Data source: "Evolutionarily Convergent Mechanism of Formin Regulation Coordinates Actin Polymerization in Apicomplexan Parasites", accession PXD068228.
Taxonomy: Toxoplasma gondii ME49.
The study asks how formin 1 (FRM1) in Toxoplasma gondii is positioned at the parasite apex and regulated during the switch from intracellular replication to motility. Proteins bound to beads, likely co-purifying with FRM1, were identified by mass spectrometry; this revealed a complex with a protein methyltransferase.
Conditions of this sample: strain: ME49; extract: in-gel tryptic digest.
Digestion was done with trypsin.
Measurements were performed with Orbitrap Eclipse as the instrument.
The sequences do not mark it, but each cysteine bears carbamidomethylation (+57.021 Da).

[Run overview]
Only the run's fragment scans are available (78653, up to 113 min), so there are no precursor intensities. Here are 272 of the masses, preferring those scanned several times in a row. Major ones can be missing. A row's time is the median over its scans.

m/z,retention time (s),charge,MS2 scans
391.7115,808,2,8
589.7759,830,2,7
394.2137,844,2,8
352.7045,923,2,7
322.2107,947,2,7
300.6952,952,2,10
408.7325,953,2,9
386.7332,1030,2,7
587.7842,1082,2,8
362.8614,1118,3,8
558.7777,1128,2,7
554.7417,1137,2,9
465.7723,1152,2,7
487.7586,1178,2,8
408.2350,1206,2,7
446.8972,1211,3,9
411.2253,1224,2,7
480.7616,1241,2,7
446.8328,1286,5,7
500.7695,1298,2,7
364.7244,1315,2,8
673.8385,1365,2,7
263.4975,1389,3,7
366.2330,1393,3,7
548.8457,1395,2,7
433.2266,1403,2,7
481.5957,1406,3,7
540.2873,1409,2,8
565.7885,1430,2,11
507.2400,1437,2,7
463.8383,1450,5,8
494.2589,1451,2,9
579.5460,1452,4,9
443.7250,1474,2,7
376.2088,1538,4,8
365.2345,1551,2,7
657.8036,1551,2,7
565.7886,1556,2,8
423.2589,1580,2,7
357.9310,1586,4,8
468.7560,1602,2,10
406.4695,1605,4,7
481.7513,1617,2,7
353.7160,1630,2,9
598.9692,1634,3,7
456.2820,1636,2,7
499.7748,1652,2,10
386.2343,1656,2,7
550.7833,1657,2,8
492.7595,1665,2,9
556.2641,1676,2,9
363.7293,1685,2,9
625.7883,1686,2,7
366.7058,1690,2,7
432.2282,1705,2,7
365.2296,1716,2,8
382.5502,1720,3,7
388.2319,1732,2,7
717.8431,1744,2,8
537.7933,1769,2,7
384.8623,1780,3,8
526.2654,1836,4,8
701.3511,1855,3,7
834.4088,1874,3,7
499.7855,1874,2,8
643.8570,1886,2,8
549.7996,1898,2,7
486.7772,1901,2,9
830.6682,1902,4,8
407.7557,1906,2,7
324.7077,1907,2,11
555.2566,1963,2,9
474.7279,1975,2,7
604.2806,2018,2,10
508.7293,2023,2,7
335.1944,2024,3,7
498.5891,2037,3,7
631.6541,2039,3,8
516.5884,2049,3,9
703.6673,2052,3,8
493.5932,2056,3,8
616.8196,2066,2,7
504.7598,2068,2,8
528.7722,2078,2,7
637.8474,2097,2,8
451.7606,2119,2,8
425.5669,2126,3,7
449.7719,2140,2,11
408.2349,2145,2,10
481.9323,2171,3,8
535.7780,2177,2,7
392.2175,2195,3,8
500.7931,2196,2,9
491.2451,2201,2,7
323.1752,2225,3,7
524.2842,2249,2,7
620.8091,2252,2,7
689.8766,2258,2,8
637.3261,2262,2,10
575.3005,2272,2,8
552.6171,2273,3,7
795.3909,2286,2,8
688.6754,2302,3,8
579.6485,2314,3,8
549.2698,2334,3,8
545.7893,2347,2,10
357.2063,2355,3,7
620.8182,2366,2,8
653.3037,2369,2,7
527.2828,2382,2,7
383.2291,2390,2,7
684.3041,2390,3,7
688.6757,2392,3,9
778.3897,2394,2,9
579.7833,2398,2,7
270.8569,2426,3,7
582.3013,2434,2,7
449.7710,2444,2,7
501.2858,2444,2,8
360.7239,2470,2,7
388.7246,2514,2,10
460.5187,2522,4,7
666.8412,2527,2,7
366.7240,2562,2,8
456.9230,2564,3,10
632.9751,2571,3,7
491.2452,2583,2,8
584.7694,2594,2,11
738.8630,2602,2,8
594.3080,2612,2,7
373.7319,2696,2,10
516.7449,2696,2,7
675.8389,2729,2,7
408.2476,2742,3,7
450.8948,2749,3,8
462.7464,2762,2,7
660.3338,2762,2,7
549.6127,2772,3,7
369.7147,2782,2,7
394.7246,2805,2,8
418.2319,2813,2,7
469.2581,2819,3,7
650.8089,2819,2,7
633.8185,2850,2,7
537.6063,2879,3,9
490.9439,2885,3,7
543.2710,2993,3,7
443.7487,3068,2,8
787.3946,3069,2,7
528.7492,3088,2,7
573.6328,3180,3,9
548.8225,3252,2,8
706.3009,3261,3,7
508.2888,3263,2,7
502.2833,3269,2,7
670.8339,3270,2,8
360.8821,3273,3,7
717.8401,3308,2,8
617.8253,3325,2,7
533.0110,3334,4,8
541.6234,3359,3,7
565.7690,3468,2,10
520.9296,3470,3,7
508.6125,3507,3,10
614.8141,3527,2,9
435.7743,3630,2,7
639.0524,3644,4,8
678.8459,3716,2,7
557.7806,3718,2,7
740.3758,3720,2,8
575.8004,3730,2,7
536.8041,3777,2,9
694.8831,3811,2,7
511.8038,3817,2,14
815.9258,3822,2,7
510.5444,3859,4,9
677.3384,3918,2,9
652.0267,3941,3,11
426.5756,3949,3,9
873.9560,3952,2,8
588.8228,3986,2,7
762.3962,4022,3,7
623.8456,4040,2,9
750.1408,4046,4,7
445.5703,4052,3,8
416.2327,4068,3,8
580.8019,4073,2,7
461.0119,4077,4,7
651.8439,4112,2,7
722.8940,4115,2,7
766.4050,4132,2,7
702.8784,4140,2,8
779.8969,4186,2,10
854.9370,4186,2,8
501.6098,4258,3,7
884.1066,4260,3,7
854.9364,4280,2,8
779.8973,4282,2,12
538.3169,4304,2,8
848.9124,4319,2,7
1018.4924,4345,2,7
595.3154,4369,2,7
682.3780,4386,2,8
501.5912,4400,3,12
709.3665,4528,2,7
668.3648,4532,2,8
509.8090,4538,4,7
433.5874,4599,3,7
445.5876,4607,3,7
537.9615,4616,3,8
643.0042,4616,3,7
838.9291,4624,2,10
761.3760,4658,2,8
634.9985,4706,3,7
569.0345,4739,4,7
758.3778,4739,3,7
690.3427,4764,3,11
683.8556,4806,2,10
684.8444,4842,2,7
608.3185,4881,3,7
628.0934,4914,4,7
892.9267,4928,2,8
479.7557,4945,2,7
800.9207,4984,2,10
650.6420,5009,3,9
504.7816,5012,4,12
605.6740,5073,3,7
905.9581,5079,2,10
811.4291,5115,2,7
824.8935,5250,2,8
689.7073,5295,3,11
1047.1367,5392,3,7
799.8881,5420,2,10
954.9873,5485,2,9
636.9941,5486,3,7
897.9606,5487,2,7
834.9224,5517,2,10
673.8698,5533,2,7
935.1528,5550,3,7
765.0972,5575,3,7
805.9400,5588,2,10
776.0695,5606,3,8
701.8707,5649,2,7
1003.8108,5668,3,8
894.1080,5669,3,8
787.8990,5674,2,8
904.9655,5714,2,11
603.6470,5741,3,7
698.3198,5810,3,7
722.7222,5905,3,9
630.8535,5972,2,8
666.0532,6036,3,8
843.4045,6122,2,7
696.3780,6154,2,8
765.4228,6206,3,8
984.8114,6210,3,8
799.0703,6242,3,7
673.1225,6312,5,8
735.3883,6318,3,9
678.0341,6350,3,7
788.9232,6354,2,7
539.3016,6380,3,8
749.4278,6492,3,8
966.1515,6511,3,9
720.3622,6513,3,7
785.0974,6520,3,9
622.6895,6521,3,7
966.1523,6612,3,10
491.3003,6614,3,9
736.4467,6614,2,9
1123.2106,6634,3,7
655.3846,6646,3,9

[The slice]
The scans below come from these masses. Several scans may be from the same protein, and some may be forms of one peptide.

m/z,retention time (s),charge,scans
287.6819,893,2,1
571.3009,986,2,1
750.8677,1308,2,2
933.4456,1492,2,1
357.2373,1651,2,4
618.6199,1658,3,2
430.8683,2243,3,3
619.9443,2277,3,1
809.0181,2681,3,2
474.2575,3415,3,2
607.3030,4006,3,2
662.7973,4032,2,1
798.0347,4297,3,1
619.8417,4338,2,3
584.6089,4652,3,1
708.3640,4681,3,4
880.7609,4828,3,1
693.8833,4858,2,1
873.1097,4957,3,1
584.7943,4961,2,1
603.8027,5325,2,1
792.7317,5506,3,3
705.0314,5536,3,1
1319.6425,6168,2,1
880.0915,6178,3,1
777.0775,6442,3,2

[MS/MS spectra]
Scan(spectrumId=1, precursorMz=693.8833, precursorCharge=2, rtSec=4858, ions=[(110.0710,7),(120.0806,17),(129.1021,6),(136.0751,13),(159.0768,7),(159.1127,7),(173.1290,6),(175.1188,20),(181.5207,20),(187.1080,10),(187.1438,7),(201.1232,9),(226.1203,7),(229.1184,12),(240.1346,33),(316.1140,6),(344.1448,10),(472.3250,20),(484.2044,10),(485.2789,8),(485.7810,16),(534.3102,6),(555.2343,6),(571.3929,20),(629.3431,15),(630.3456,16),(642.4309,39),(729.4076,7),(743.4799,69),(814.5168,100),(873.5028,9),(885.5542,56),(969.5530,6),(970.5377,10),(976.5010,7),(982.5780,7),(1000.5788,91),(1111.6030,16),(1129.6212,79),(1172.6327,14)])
Peak identities:
y8	814.5168
y10	1000.5788
y11	1129.6212
y7	743.4799
y9	885.5542
y6	642.4309
b3-H2O	240.1346
y5	571.3929
y4	472.3250
y1	175.1188
y11-H2O	1111.6030
int. VE	229.1184
int. VED	344.1448
int. SV	187.1080
b5-H2O	484.2044
int. VE-CO	201.1232
y10-H2O	982.5780
b2	159.0768
int. SV-CO	159.1127
int. EDA	316.1140
Proposed sequence: ASVEDAATAVALLR - very high

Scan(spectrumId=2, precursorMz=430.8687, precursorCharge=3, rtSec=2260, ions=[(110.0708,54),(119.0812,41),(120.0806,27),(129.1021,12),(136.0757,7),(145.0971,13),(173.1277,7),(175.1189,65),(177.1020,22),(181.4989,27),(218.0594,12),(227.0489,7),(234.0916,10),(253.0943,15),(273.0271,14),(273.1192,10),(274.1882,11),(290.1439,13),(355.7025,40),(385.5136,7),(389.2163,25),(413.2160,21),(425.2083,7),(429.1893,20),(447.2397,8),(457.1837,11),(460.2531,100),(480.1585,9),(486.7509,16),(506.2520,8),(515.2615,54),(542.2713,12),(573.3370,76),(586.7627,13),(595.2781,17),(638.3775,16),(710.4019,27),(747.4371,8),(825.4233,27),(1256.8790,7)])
Peak identities:
y4	460.2531
y5	573.3370
y1	175.1189
y9++	515.2615
imm(H)	110.0708
y6++	355.7025
y6	710.4019
imm(F)	120.0806
y7	825.4233
y3	389.2163
y7++	413.2160
y10++	595.2781
y8++	486.7509
int. DH	253.0943
y2	290.1439
y10-NH3++	586.7627
int. CG	218.0594
int. GFDH	457.1837
a2	234.0916
y2-NH3	273.1192
int. CGFD	480.1585
y9-H2O++	506.2520
Proposed sequence: TCGFDHLAVDR - very high

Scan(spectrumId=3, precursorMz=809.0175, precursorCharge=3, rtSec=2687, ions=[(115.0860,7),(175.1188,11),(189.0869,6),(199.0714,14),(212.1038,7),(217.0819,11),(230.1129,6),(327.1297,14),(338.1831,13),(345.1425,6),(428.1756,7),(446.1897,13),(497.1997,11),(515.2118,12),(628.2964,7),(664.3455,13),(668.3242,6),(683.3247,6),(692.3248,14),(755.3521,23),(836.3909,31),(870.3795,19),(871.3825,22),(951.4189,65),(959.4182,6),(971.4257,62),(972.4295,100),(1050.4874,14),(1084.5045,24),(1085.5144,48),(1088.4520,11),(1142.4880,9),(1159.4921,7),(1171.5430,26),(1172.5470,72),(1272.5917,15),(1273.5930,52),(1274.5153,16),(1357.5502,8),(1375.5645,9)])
Peak identities:
y8	951.4189
y7	836.3909
b12	1274.5153
y9	1050.4874
y5	664.3455
y1	175.1188
b10	1088.4520
b13	1375.5645
b13-H2O	1357.5502
b11	1159.4921
a2	115.0860
a3	230.1129
Proposed sequence: AADEETRGEEADTVDGDNFVER - high

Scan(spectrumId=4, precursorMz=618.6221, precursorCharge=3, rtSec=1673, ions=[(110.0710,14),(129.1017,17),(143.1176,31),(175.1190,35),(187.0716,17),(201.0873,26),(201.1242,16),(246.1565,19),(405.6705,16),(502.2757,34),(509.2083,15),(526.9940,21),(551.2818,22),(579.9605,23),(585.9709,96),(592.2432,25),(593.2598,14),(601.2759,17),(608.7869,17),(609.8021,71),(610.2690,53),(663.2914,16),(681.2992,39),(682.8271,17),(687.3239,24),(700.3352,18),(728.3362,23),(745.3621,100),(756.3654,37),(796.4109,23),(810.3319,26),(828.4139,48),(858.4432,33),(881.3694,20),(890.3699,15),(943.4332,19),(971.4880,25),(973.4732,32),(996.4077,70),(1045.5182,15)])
Peak identities:
y7	745.3621
b11	996.4077
b7	610.2690
b8	681.2992
y1	175.1190
y5	502.2757
y8	858.4432
y9	973.4732
int. AE	201.0873
b9	810.3319
b7-H2O	592.2432
y7-NH3	728.3362
b10	881.3694
y2	246.1565
y14-NH3++	700.3352
int. AD	187.0716
b9++	405.6705
b8-H2O	663.2914
b6	509.2083
imm(H)	110.0710
Proposed sequence: GHGADATAEADLQDNAAAR - high

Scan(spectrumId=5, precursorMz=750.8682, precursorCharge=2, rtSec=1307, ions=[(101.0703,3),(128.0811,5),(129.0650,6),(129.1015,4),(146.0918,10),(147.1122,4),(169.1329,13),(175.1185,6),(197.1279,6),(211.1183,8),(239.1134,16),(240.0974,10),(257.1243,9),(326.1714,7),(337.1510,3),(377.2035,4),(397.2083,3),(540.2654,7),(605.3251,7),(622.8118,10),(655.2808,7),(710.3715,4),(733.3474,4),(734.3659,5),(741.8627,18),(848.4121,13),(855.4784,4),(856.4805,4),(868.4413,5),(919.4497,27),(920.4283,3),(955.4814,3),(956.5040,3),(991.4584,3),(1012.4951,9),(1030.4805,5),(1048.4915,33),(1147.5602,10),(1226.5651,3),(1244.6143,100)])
Peak identities:
y11	1244.6143
y9	1048.4915
y8	919.4497
precursor-H2O++	741.8627
b2-H2O	239.1134
y7	848.4121
int. PV-CO	169.1329
b2-NH3	240.0974
y10	1147.5602
y11++	622.8118
b2	257.1243
int. PVE	326.1714
y5	605.3251
int. PV	197.1279
y1	175.1185
y9-H2O	1030.4805
y6	734.3659
b3-NH3	337.1510
a1	101.0703
int. PVEA	397.2083
Proposed sequence: QQPVEANETTVER - very high

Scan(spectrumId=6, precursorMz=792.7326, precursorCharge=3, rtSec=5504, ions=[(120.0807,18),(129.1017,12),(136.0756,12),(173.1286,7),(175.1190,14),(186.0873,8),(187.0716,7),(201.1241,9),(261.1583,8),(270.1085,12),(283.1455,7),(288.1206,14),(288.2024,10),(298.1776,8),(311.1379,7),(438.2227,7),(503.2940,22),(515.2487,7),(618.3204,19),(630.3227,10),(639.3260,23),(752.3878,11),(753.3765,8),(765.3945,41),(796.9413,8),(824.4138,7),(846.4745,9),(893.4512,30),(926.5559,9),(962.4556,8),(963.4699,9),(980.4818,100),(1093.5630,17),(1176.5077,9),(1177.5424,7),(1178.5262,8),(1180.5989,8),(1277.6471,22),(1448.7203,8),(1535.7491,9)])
Peak identities:
y8	980.4818
y6	765.3945
y7	893.4512
y11++	639.3260
y11	1277.6471
y4	503.2940
y5	618.3204
imm(F)	120.0807
y9	1093.5630
y1	175.1190
b3	288.1206
b3-H2O	270.1085
b8-H2O	752.3878
y11-H2O++	630.3227
y2	288.2024
y15	1535.7491
int. SL	201.1241
y10	1180.5989
b8-NH3	753.3765
y14	1448.7203
int. PSL	298.1776
int. NA	186.0873
b2	187.0716
b5	515.2487
b9-NH3	824.4138
int. SL-CO	173.1286
y7-H2O++	438.2227
Proposed sequence: DATLNAALASGGGPSLSQFDSQLR - very high

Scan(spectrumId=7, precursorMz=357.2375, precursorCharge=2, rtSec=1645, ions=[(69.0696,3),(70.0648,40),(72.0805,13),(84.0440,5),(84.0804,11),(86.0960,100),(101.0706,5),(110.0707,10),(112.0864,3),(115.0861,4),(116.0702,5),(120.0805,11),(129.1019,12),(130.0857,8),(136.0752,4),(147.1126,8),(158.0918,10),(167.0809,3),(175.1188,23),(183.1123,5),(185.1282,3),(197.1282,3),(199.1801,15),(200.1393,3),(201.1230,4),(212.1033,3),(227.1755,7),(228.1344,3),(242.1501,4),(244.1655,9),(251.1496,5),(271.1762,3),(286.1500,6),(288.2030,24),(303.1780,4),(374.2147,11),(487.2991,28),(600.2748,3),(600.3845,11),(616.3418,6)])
Peak identities:
imm(L/I)	86.0960
y5	487.2991
y1	175.1188
a2	199.1801
y4	374.2147
y6	600.3845
y1-NH3	158.0918
b2	227.1755
y3-NH3	286.1500
int. LAG	242.1501
y3	303.1780
imm(R-NH3)	112.0864
int. LA	185.1282
Proposed sequence: ILLAGAR - low; LLLAGAR - low

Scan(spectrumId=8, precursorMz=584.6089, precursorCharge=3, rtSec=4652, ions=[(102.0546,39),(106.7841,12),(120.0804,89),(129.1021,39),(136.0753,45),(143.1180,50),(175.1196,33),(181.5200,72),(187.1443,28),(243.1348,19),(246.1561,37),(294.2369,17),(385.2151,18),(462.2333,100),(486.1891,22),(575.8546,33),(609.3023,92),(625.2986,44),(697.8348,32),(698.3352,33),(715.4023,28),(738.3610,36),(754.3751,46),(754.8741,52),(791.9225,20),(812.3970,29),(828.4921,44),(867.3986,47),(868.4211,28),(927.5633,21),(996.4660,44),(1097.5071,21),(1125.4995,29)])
Peak identities:
y4	462.2333
y5	609.3023
imm(F)	120.0804
y12++ 13C	754.8741
y12++	754.3751
b8-H2O	996.4660
b5-H2O	625.2986
a1	102.0546
y2	246.1561
y1	175.1196
y11++ 13C	698.3352
y11++	697.8348
int. LE	243.1348
Proposed sequence: EDLERLEEEFSEAR - very high

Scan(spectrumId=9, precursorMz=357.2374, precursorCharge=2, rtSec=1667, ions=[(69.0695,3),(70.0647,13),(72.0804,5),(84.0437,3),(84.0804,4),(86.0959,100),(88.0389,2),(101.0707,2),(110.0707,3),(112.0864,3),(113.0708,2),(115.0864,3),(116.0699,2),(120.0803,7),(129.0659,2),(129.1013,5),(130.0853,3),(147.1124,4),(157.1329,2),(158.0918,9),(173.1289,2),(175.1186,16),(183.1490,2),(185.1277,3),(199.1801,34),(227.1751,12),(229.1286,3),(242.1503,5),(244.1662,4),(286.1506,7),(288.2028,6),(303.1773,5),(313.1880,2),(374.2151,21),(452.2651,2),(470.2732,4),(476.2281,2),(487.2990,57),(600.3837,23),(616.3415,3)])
Peak identities:
imm(L/I)	86.0959
y5	487.2990
a2	199.1801
y6	600.3837
y4	374.2151
y1	175.1186
b2	227.1751
y1-NH3	158.0918
y3-NH3	286.1506
int. LAG	242.1503
y3	303.1773
y5-NH3	470.2732
y2-NH3	229.1286
int. LA	185.1277
imm(R-NH3)	112.0864
int. AG	129.0659
int. LA-CO	157.1329
int. AG-CO	101.0707
int. LAGA	313.1880
Proposed sequence: ILLAGAR - low; LLLAGAR - low

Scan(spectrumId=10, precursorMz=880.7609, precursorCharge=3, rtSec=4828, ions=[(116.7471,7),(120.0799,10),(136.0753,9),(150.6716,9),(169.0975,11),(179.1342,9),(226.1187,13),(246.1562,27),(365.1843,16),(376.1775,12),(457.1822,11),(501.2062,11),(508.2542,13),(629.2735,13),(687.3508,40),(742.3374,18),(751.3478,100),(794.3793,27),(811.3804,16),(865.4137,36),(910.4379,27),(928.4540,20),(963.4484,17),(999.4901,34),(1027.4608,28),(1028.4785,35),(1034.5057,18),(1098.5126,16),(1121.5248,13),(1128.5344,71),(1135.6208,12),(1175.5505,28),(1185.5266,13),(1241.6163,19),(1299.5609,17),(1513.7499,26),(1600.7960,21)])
Peak identities:
y8	865.4137
y9	1028.4785
y10	1175.5505
y7	794.3793
y2	246.1562
y13	1513.7499
y14	1600.7960
y4	508.2542
b2-H2O	169.0975
imm(F)	120.0799
imm(Y)	136.0753
Proposed sequence: VSASSGTAEHLSPQLFYASQAFDAR - high
Likely co-fragmented peptide: AYHEQLSVAEITNSAFEPASMM(ox)AK (3+), giving y3 365.1843, b4 501.2062, y7 751.3478, b8 928.4540, b9 999.4901, y9 1027.4608, b10 1128.5344, y11 1185.5266, b11 1241.6163

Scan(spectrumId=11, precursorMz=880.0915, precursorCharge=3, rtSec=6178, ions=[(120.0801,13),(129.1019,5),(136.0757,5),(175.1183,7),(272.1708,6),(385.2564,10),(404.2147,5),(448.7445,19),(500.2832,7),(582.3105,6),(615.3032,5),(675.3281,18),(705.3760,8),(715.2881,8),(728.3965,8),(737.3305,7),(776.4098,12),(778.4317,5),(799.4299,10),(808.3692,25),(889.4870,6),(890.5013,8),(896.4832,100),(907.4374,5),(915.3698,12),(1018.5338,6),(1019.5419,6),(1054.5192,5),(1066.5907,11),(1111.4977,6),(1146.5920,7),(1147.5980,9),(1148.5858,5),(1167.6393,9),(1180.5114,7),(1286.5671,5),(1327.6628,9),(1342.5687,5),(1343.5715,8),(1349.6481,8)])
Peak identities:
y8	896.4832
y8++	448.7445
b10	915.3698
y10	1066.5907
y3	385.2564
y7	799.4299
y12	1327.6628
y11	1167.6393
y6	728.3965
b8	715.2881
y1	175.1183
b13-H2O	1180.5114
y4	500.2832
b12	1111.4977
y2	272.1708
y5	615.3032
Proposed sequence: GGSDPDSVAEPVSLCTGIPALDDLPR - very high

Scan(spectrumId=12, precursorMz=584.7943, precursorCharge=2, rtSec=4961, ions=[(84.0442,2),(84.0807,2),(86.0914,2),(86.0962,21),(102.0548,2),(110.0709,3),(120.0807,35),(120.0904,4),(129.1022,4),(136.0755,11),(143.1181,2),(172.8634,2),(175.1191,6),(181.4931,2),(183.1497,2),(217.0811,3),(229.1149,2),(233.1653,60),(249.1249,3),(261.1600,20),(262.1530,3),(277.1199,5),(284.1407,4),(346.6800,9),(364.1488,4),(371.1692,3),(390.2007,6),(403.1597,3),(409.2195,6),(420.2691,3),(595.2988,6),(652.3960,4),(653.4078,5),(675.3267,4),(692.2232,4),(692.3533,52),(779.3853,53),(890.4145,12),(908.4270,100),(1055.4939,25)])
Peak identities:
y7	908.4270
a2	233.1653
y6	779.3853
y5	692.3533
imm(F)	120.0807
y8	1055.4939
imm(L/I)	86.0962
b2	261.1600
y7-H2O	890.4145
y5++	346.6800
y4	595.2988
y1	175.1191
y3	409.2195
b3	390.2007
int. FE	277.1199
int. FES	364.1488
y5-NH3	675.3267
int. PW	284.1407
int. FE-CO	249.1249
y2	262.1530
int. SPW	371.1692
int. ES	217.0811
imm(E)	102.0548
imm(E-H2O)	84.0442
Proposed sequence: LFESPWFSR - very high

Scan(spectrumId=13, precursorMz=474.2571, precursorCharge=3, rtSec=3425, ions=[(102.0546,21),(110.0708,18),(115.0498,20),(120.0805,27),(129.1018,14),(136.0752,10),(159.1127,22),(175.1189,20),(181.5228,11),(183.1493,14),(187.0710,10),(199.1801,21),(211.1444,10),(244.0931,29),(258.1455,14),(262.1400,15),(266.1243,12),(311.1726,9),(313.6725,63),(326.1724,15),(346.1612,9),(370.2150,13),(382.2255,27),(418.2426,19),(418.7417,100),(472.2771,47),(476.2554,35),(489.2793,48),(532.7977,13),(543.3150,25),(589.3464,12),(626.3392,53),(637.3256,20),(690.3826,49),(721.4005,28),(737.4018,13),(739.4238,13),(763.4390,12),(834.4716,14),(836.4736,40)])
Peak identities:
y8++	418.7417
y6++	313.6725
y6	626.3392
y5	489.2793
y8	836.4736
y9++	476.2554
b3	244.0931
imm(E)	102.0546
b2	115.0498
y1	175.1189
y4	418.2426
imm(H)	110.0708
int. LDP	326.1724
int. PL-CO	183.1493
y7	739.4238
y10++	532.7977
y7++	370.2150
int. PL	211.1444
int. GE	187.0710
Proposed sequence: GGELLDPLHATAAR - very high

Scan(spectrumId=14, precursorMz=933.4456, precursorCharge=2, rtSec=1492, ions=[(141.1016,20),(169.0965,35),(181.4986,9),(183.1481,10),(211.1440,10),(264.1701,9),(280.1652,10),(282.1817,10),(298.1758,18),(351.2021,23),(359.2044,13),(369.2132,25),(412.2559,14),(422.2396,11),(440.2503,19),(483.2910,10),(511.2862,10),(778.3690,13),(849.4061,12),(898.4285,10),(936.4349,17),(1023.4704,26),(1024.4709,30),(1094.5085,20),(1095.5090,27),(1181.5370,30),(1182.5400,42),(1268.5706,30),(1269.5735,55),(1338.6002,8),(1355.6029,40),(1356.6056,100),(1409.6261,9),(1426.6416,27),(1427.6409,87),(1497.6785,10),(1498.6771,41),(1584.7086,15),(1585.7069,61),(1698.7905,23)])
Peak identities:
y13 13C	1182.5400
y15	1355.6029
b2	169.0965
y11 13C	1024.4709
y13	1181.5370
y14	1268.5706
y16	1426.6416
y12 13C	1095.5090
y11	1023.4704
b4	369.2132
b4-H2O	351.2021
a2	141.1016
y12	1094.5085
b5	440.2503
int. PLS	298.1758
y10	936.4349
y18	1584.7086
a5	412.2559
y3	359.2044
y8	778.3690
y9	849.4061
b5-H2O	422.2396
int. PL-CO	183.1481
b3	282.1817
int. PLS-H2O	280.1652
a6	483.2910
y17	1497.6785
b6	511.2862
int. PL	211.1440
b3-H2O	264.1701
y16-NH3	1409.6261
Proposed sequence: APLSAASSSASSASSASSPSR - very high

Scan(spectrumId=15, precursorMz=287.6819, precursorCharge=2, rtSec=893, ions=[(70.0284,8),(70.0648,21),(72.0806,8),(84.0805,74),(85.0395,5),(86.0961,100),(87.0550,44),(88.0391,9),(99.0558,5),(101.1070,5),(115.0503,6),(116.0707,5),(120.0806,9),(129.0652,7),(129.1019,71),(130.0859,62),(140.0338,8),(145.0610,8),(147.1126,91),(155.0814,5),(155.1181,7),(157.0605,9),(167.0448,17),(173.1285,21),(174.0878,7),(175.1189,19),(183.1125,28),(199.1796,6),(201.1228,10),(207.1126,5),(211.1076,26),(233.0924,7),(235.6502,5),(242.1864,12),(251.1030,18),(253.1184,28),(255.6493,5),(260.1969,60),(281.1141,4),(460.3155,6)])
Peak identities: none made
Proposed sequence: no confident match

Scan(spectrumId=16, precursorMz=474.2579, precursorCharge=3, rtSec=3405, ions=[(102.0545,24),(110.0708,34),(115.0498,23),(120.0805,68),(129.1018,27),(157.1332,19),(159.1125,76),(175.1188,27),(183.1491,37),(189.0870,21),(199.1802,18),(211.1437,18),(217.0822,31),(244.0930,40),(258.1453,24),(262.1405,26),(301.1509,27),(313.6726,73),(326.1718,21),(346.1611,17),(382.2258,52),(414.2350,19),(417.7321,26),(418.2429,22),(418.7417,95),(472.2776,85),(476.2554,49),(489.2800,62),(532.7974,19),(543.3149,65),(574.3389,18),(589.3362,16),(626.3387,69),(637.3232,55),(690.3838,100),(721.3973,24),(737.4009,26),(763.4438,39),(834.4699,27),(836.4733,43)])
Same precursor as scan 13 and at about the same time. The peaks in common include scan 13's y4, y5, y6, y6++, y8, y8++, y9++ and y10++.
Peak identities:
y8++	418.7417
y6++	313.6726
y6	626.3387
y5	489.2800
y9++	476.2554
y8	836.4733
b3	244.0930
imm(H)	110.0708
y1	175.1188
imm(E)	102.0545
b2	115.0498
y4	418.2429
int. LDP	326.1718
y10++	532.7974
y11++	589.3362
Proposed sequence: GGELLDPLHATAAR - very high

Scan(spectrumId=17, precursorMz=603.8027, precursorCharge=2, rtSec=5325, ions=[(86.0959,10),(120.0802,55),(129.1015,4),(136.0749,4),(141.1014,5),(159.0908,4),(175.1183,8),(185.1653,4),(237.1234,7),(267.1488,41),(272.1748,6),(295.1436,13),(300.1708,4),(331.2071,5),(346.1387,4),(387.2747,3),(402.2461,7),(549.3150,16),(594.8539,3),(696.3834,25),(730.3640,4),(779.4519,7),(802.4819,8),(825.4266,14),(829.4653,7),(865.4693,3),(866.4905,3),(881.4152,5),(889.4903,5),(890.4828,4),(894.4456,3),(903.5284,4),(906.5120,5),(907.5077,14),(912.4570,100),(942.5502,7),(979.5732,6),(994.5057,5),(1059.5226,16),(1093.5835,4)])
Peak identities:
y8	912.4570
imm(F)	120.0802
a2	267.1488
y6	696.3834
y9	1059.5226
y5	549.3150
y7	825.4266
b2	295.1436
y1	175.1183
y4	402.2461
y3	331.2071
y8-H2O	894.4456
Proposed sequence: FFSEFFAGVR - very high

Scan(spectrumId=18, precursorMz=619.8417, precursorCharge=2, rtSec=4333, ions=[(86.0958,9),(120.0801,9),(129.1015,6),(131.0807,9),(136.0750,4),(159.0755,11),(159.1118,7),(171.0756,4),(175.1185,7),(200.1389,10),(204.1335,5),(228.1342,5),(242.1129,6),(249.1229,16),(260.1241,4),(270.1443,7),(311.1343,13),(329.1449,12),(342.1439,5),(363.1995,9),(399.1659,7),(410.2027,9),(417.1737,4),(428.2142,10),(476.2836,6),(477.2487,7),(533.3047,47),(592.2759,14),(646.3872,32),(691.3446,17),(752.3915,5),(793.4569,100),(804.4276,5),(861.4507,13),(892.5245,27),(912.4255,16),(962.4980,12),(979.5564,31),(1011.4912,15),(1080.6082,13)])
Peak identities:
y7	793.4569
y5	533.3047
y6	646.3872
y9	979.5564
y8	892.5245
y10	1080.6082
b4-H2O	329.1449
b2	159.0755
b5-H2O	428.2142
a2	131.0807
imm(F)	120.0801
imm(L/I)	86.0958
y3	363.1995
y1	175.1185
y4	476.2836
b3-H2O	242.1129
b3	260.1241
Proposed sequence: SATSVFLGLSTR - very high

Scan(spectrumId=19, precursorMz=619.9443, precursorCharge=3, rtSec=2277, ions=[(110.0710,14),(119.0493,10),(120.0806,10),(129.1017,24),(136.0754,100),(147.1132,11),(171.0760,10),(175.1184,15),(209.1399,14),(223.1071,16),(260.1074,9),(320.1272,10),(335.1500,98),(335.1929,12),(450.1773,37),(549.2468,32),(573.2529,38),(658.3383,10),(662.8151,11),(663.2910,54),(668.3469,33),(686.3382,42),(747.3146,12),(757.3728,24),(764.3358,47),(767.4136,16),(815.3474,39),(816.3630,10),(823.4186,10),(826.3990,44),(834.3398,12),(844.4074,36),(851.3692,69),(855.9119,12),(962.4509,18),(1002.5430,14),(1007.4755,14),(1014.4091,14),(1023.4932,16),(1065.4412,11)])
Peak identities:
imm(Y)	136.0754
y2	335.1500
y7	851.3692
y5	663.2910
y6	764.3358
b8-H2O	826.3990
b6	686.3382
b5	573.2529
y3	450.1773
b8	844.4074
y4	549.2468
b7	757.3728
y1	175.1184
b9	1007.4755
y7-NH3	834.3398
y6-NH3	747.3146
a6	658.3383
Proposed sequence: KAEDEIASYSTNVDCR - high

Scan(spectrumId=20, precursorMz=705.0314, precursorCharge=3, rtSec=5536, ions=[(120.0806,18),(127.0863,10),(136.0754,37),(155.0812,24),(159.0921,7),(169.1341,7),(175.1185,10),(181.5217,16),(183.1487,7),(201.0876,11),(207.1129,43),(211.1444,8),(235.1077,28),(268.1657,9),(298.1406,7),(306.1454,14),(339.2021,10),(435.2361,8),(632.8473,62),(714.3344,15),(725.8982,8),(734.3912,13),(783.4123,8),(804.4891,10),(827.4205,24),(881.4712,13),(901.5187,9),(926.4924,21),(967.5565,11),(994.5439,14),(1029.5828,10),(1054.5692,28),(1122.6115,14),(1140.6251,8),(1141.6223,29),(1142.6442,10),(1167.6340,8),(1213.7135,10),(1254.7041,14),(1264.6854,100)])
Peak identities:
y10	1264.6854
y10++	632.8473
a2	207.1129
imm(Y)	136.0754
b2	235.1077
y6	827.4205
y7	926.4924
y5	714.3344
b3	306.1454
int. AE	201.0876
y1	175.1185
int. PLQ	339.2021
y13++	783.4123
y12++	725.8982
y9	1167.6340
int. PL	211.1444
int. PL-CO	183.1487
Proposed sequence: AYAELDSVPLQVLCHEIR - very high

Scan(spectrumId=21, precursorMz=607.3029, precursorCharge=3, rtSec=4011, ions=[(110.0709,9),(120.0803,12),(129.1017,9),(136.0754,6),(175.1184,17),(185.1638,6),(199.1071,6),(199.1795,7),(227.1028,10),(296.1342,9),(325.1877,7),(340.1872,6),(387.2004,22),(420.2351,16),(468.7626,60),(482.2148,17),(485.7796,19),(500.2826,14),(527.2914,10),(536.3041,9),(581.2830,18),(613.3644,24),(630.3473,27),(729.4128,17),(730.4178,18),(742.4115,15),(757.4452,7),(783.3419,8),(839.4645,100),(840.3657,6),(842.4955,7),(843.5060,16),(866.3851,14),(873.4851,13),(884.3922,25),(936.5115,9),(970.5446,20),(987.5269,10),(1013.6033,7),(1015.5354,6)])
Peak identities:
y7	839.4645
y8++	468.7626
b8	884.3922
y5	613.3644
y3	387.2004
b5	581.2830
b4	482.2148
y1	175.1184
y7++	420.2351
y6	742.4115
b8-H2O	866.3851
y4	500.2826
int. PE	227.1028
imm(H)	110.0709
y8	936.5115
b3	296.1342
b7	783.3419
int. PEL	340.1872
int. TP	199.1071
Proposed sequence: ASHWVSDTPPELLPDR - very high

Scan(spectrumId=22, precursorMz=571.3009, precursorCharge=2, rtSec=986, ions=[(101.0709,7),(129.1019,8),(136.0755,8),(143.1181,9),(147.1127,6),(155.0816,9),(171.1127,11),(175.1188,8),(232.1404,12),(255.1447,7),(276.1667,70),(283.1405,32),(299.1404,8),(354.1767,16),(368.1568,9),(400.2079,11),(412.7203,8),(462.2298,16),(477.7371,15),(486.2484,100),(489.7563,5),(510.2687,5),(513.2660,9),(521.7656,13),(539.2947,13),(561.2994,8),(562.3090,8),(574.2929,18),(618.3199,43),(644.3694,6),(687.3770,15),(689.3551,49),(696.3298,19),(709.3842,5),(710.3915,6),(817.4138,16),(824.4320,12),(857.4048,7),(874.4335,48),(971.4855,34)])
Peak identities:
y10++	486.2484
y2	276.1667
y7	689.3551
y9	874.4335
y6	618.3199
y10	971.4855
int. PGQ	283.1405
y8	817.4138
y4	462.2298
int. APGQ	354.1767
y10-NH3++	477.7371
y11++	521.7656
y8-H2O++	400.2079
b2	171.1127
int. PG	155.0816
a2	143.1181
y1	175.1188
y5	561.2994
y9-NH3	857.4048
imm(Q)	101.0709
int. PGQAGV	510.2687
Proposed sequence: VAPGQAGVADTR - very high

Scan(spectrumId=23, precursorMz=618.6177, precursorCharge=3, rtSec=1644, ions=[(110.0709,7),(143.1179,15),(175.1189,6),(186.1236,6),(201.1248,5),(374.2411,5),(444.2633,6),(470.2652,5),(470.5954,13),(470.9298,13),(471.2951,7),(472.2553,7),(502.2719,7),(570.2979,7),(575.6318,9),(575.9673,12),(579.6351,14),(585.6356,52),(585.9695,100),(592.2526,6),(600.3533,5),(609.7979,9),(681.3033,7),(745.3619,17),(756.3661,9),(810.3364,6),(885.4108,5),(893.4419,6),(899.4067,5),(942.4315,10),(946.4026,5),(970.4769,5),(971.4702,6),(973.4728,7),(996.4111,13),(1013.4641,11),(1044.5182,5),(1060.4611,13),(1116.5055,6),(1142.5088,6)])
The same precursor as scan 4 and at about the same time. Recurring here: that scan's b8, b9, b11, y1, y5, y7 and y9.
Peak identities:
y7	745.3619
b11	996.4111
b8	681.3033
y5	502.2719
y9	973.4728
imm(H)	110.0709
y1	175.1189
b9	810.3364
b7-H2O	592.2526
y10	1044.5182
Proposed sequence: GHGADATAEADLQDNAAAR - high

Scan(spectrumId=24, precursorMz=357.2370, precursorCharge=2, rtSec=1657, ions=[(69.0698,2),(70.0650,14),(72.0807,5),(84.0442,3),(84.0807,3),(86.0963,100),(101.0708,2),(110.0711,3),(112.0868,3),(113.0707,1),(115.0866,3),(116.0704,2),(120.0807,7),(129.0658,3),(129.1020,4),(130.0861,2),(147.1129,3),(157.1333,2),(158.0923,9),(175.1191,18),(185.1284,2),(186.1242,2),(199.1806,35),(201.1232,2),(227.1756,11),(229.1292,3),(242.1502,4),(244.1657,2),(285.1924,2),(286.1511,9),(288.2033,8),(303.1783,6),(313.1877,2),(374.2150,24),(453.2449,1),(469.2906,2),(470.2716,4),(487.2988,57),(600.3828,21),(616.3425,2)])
Peak identities:
imm(L/I)	86.0963
y5	487.2988
a2	199.1806
y4	374.2150
y6	600.3828
y1	175.1191
b2	227.1756
y1-NH3	158.0923
y3-NH3	286.1511
y3	303.1783
y5-NH3	470.2716
int. LAG	242.1502
y2-NH3	229.1292
imm(R-NH3)	112.0868
int. AG	129.0658
int. LA	185.1284
int. LA-CO	157.1333
int. AG-CO	101.0708
int. LAGA	313.1877
Proposed sequence: ILLAGAR - low; LLLAGAR - low

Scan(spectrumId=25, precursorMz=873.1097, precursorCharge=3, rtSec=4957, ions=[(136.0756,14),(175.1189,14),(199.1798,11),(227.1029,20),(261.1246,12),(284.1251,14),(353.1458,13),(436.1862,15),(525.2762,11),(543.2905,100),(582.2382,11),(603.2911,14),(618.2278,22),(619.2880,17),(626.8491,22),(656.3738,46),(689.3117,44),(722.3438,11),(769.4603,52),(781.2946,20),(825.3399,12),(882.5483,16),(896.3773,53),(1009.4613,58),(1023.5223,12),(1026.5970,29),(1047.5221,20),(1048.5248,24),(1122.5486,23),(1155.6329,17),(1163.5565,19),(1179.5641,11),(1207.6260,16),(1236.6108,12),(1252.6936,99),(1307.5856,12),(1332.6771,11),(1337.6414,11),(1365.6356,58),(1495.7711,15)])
Peak identities:
y5	543.2905
y12	1252.6936
b14	1365.6356
b10	1009.4613
b9	896.3773
y7	769.4603
y6	656.3738
y10	1026.5970
b11	1122.5486
y12++	626.8491
int. EP	227.1029
y11	1155.6329
y8	882.5483
y15	1495.7711
int. GEP	284.1251
y1	175.1189
b8	825.3399
b12	1179.5641
y5-H2O	525.2762
a14	1337.6414
Proposed sequence: SVEEHADGALLGGEPEGSLLLPSPSR - very high

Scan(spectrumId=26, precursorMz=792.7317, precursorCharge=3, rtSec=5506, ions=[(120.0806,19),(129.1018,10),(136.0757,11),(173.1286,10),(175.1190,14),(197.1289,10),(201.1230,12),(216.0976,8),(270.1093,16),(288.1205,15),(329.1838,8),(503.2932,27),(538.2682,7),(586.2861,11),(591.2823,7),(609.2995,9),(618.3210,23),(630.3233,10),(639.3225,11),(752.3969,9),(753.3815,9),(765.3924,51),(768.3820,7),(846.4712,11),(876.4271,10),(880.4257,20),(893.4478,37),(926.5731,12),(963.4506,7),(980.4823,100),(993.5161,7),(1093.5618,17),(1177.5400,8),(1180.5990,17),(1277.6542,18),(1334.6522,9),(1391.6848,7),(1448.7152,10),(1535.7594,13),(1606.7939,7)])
The same precursor as scan 6 and at about the same time. Shared peaks include that scan's y7, y8, y9, y10, y11, y11++, y14 and y15.
Peak identities:
y8	980.4823
y6	765.3924
y7	893.4478
y4	503.2932
y5	618.3210
imm(F)	120.0806
y11	1277.6542
y9	1093.5618
y10	1180.5990
b3-H2O	270.1093
b3	288.1205
y1	175.1190
y15	1535.7594
int. SL	201.1230
y11++	639.3225
b6	586.2861
y14	1448.7152
int. SL-CO	173.1286
y7-NH3	876.4271
y11-H2O++	630.3233
b8-H2O	752.3969
y12	1334.6522
b8-NH3	753.3815
int. SQ	216.0976
int. TLN	329.1838
y15++	768.3820
y13	1391.6848
y8-NH3	963.4506
y16	1606.7939
Proposed sequence: DATLNAALASGGGPSLSQFDSQLR - very high

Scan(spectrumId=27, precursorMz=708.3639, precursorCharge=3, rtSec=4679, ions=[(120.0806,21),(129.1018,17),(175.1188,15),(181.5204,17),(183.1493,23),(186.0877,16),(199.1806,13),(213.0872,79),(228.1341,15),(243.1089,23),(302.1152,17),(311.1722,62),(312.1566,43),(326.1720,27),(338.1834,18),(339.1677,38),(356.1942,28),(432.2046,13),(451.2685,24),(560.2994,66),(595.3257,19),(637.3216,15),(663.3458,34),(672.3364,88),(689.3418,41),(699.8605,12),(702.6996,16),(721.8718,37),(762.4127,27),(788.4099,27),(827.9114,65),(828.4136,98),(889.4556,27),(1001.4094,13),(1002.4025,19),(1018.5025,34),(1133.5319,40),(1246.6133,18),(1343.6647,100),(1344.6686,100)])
Peak identities:
y11 13C	1344.6686
y11	1343.6647
y14++ 13C	828.4136
y11++	672.3364
int. PD	213.0872
y4	560.2994
y14++	827.9114
int. PDV	312.1566
y5	689.3418
y9	1133.5319
b4-NH3	339.1677
y12++	721.8718
y8	1018.5025
b7-H2O	663.3458
b4	356.1942
int. LPD	326.1720
b8-H2O	762.4127
y7	889.4556
y6	788.4099
b5-H2O	451.2685
b3	243.1089
b4-H2O	338.1834
y10	1246.6133
y1-H2O	129.1018
b2	186.0877
int. PDVPLD	637.3216
int. GGL	228.1341
Proposed sequence: QGGLLPDVPLDETVEPCRK - very high

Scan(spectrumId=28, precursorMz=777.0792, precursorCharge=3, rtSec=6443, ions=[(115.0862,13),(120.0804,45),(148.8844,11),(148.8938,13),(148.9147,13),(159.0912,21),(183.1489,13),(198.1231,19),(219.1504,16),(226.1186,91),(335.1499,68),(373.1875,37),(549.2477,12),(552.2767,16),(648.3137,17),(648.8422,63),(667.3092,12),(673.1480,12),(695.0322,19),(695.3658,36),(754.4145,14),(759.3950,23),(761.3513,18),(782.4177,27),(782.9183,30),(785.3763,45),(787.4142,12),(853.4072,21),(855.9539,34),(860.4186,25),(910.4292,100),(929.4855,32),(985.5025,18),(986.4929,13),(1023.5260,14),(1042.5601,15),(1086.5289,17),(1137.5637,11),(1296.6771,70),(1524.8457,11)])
Peak identities:
int. PQ	226.1186
y11	1296.6771
y2	335.1499
y11++	648.8422
imm(F)	120.0804
y6	785.3763
int. PQF	373.1875
y18+++ 13C	695.3658
y15++	855.9539
y16++	929.4855
y14++ 13C	782.9183
y14++	782.4177
y18+++	695.0322
int. PQ-CO	198.1231
y8	985.5025
y9	1086.5289
y5	648.3137
a2	219.1504
y4	549.2477
Proposed sequence: FVPQFFGPLPLTSIHVVDCR - very high

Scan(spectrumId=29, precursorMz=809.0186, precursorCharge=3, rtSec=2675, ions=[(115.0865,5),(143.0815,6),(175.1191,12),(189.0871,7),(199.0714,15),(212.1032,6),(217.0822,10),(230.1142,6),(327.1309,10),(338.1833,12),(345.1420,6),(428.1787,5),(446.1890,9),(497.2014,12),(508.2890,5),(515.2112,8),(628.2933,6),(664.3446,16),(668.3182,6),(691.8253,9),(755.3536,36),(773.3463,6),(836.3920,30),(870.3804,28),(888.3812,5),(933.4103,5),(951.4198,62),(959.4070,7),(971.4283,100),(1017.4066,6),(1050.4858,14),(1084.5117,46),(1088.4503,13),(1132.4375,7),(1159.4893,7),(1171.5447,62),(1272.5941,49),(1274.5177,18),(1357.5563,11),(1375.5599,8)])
The same precursor as scan 3 and at about the same time. Shared peaks include that scan's b11, b12, b13, y1, y5, y7, y8 and y9.
Peak identities:
y8	951.4198
y7	836.3920
b12	1274.5177
y5	664.3446
y9	1050.4858
b10	1088.4503
y1	175.1191
b13-H2O	1357.5563
b13	1375.5599
b11	1159.4893
b9	959.4070
b2	143.0815
a3	230.1142
b7	773.3463
a2	115.0865
y8-H2O	933.4103
Proposed sequence: AADEETRGEEADTVDGDNFVER - very high

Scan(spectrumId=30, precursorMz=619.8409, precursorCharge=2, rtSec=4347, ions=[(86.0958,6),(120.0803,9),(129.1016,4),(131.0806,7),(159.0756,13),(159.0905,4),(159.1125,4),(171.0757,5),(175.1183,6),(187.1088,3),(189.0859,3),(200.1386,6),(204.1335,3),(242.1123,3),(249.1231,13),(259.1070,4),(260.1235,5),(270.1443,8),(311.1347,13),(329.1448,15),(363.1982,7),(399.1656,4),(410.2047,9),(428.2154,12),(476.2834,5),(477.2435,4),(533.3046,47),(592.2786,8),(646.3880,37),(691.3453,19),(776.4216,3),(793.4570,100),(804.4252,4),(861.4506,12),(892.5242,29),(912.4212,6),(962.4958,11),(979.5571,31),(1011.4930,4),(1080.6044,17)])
The same precursor as scan 18 and at about the same time. Recurring here: that scan's y3, y4, y5, y6, y7, y8, y9 and y10.
Peak identities:
y7	793.4570
y5	533.3046
y6	646.3880
y9	979.5571
y8	892.5242
y10	1080.6044
b4-H2O	329.1448
b2	159.0756
b5-H2O	428.2154
imm(F)	120.0803
a2	131.0806
y3	363.1982
y1	175.1183
imm(L/I)	86.0958
b3	260.1235
y4	476.2834
int. TS-H2O	171.0757
int. SV-CO	159.1125
b3-H2O	242.1123
int. SV	187.1088
int. TS	189.0859
Proposed sequence: SATSVFLGLSTR - very high

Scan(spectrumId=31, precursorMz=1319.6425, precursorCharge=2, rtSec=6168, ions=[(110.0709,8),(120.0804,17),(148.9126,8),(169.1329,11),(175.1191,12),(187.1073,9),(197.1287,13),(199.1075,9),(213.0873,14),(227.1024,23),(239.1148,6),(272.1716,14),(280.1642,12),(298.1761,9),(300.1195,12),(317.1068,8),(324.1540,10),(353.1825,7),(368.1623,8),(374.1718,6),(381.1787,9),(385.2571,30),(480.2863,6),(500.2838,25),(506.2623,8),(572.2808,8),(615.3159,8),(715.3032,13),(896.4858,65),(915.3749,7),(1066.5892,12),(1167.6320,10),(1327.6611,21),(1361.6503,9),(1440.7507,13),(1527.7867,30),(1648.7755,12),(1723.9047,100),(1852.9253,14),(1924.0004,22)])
Same neutral mass as scan 11, at another charge and at about the same time. The peaks in common include that scan's y2, y3, y4, y5, y8, y10, y11 and y12.
Peak identities:
y16	1723.9047
y8	896.4858
y3	385.2571
y14	1527.7867
y4	500.2838
int. EP	227.1024
y18	1924.0004
y12	1327.6611
y2	272.1716
y17	1852.9253
int. DP	213.0873
y13	1440.7507
int. PV	197.1287
y1	175.1191
int. SDP	300.1195
y10	1066.5892
int. PV-CO	169.1329
y11	1167.6320
int. EP-CO	199.1075
int. SV	187.1073
b4	317.1068
y5	615.3159
b10	915.3749
Proposed sequence: GGSDPDSVAEPVSLCTGIPALDDLPR - very high

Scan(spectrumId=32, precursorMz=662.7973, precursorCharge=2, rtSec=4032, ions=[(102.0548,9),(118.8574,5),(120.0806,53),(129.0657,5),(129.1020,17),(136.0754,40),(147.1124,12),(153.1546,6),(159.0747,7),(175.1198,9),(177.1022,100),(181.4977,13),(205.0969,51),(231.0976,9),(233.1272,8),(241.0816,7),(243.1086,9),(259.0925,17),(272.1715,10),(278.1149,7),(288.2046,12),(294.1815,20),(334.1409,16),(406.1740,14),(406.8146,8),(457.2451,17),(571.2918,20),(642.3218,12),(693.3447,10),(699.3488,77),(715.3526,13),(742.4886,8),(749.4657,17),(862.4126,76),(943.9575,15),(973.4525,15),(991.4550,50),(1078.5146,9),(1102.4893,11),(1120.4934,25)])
Peak identities:
a2	177.1022
y6	699.3488
y7	862.4126
imm(F)	120.0806
b2	205.0969
y8	991.4550
imm(Y)	136.0754
y9	1120.4934
y4	571.2918
y2	294.1815
int. EE	259.0925
y1-H2O	129.1020
y3	457.2451
b3	334.1409
y8-H2O	973.4525
int. YGAN	406.1740
y5	642.3218
y1	147.1124
y9-H2O	1102.4893
imm(E)	102.0548
int. EE-CO	231.0976
int. GAN	243.1086
int. NY	278.1149
int. EE-H2O	241.0816
int. GA	129.0657
Proposed sequence: GFEEYGANYFK - very high

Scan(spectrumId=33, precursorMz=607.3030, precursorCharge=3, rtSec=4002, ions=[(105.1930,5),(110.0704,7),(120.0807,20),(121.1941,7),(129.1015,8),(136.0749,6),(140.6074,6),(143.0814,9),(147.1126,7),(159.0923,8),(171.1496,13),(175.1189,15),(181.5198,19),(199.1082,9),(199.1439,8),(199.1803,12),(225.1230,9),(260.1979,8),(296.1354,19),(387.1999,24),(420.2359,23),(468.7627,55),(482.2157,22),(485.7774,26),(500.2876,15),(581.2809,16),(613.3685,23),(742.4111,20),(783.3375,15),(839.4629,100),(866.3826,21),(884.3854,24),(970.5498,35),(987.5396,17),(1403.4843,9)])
The same precursor as scan 21 and at about the same time. Shared peaks include that scan's y1, y3, y4, y5, y6, y7, y7++ and y8++.
Peak identities:
y7	839.4629
y8++	468.7627
y3	387.1999
b8	884.3854
y5	613.3685
y7++	420.2359
b4	482.2157
b8-H2O	866.3826
y6	742.4111
b3	296.1354
b5	581.2809
y4	500.2876
y1	175.1189
b7	783.3375
int. TP	199.1082
imm(W)	159.0923
imm(H)	110.0704
Proposed sequence: ASHWVSDTPPELLPDR - very high

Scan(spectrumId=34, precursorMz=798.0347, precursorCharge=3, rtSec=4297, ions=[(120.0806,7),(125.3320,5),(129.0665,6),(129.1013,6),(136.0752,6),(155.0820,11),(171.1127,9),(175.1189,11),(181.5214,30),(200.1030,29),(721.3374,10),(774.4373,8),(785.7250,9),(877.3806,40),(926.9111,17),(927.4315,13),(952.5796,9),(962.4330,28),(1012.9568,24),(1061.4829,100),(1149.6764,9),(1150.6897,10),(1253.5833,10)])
Peak identities:
y19++	1061.4829
y15++	877.3806
b3	200.1030
y17++	962.4330
y18++	1012.9568
y16++	926.9111
y1	175.1189
y5	721.3374
int. AV	171.1127
imm(F)	120.0806
b2	129.0665
Proposed sequence: GAAAPTAVGGERPFCGGDSWSWR - high

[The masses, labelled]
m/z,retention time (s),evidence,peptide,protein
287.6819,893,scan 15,unlabelled,-
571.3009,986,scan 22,VAPGQAGVADTR,Transmembrane protein (S8GVI5)
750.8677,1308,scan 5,QQPVEANETTVER,Transmembrane protein (A0A125YHH8)
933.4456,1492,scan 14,APLSAASSSASSASSASSPSR,Transmembrane protein (S8GVI5)
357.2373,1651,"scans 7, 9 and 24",ILLAGAR (I or L uncertain),Transmembrane protein (S8GVI5)
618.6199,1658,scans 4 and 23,GHGADATAEADLQDNAAAR,Transmembrane protein (S8GVI5)
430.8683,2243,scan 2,TCGFDHLAVDR,Transmembrane protein (A0A125YHH8)
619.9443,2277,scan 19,KAEDEIASYSTNVDCR,Transmembrane protein (S8GVI5)
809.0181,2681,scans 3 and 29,AADEETRGEEADTVDGDNFVER,Transmembrane protein (S8GVI5)
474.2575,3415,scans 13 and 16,GGELLDPLHATAAR,Phosphatidylcholine transfer protein (A0A125YIF3)
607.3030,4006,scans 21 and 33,ASHWVSDTPPELLPDR,Transmembrane protein (A0A125YHH8)
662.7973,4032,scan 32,GFEEYGANYFK,Transmembrane protein (A0A125YHH8)
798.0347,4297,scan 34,GAAAPTAVGGERPFCGGDSWSWR,Transmembrane protein (S8GVI5)
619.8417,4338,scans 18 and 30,SATSVFLGLSTR,Transmembrane protein (A0A125YHH8)
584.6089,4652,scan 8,EDLERLEEEFSEAR,Transmembrane protein (S8GVI5)
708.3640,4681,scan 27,QGGLLPDVPLDETVEPCRK,Transmembrane protein (A0A125YHH8)
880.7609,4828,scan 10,VSASSGTAEHLSPQLFYASQAFDAR,Transmembrane protein (S8GVI5)
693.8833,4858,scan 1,ASVEDAATAVALLR,Phosphatidylcholine transfer protein (A0A125YIF3)
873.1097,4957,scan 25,SVEEHADGALLGGEPEGSLLLPSPSR,Transmembrane protein (S8GVI5)
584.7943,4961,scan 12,LFESPWFSR,Transmembrane protein (S8GVI5)
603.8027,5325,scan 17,FFSEFFAGVR,Transmembrane protein (S8GVI5)
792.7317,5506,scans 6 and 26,DATLNAALASGGGPSLSQFDSQLR,Transmembrane protein (S8GVI5)
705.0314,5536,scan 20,AYAELDSVPLQVLCHEIR,Phosphatidylcholine transfer protein (A0A125YIF3)
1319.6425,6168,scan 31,GGSDPDSVAEPVSLCTGIPALDDLPR,Transmembrane protein (S8GVI5)
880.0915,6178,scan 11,GGSDPDSVAEPVSLCTGIPALDDLPR,Transmembrane protein (S8GVI5)
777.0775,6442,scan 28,FVPQFFGPLPLTSIHVVDCR,Transmembrane protein (S8GVI5)

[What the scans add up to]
- Scans 1, 13, 16 and 20: 3 peptides of Phosphatidylcholine transfer protein (TGME49_231000, A0A125YIF3). These scans cover residues 97-110, 387-400 and 687-704 of its 857 residues.
- Scans 2, 5, 18, 21, 27, 30, 32 and 33: 6 peptides of Transmembrane protein (TGME49_293430, A0A125YHH8). These scans cover residues 70-82, 194-209, 226-267 and 291-301 of its 411 residues.
- Scans 3, 4, 6, 7, 8, 9, 10, 11, 12, 14, 17, 19, 22, 23, 24, 25, 26, 28, 29, 31 and 34: 15 peptides of Transmembrane protein (TGME49_293320, S8GVI5). These scans cover residues 195-235, 282-291, 302-325, 364-382, 387-408, 435-441, 1032-1080, 1116-1124, 1180-1193, 1349-1374, 1390-1405, 1704-1728 and 1731-1742 of its 1857 residues.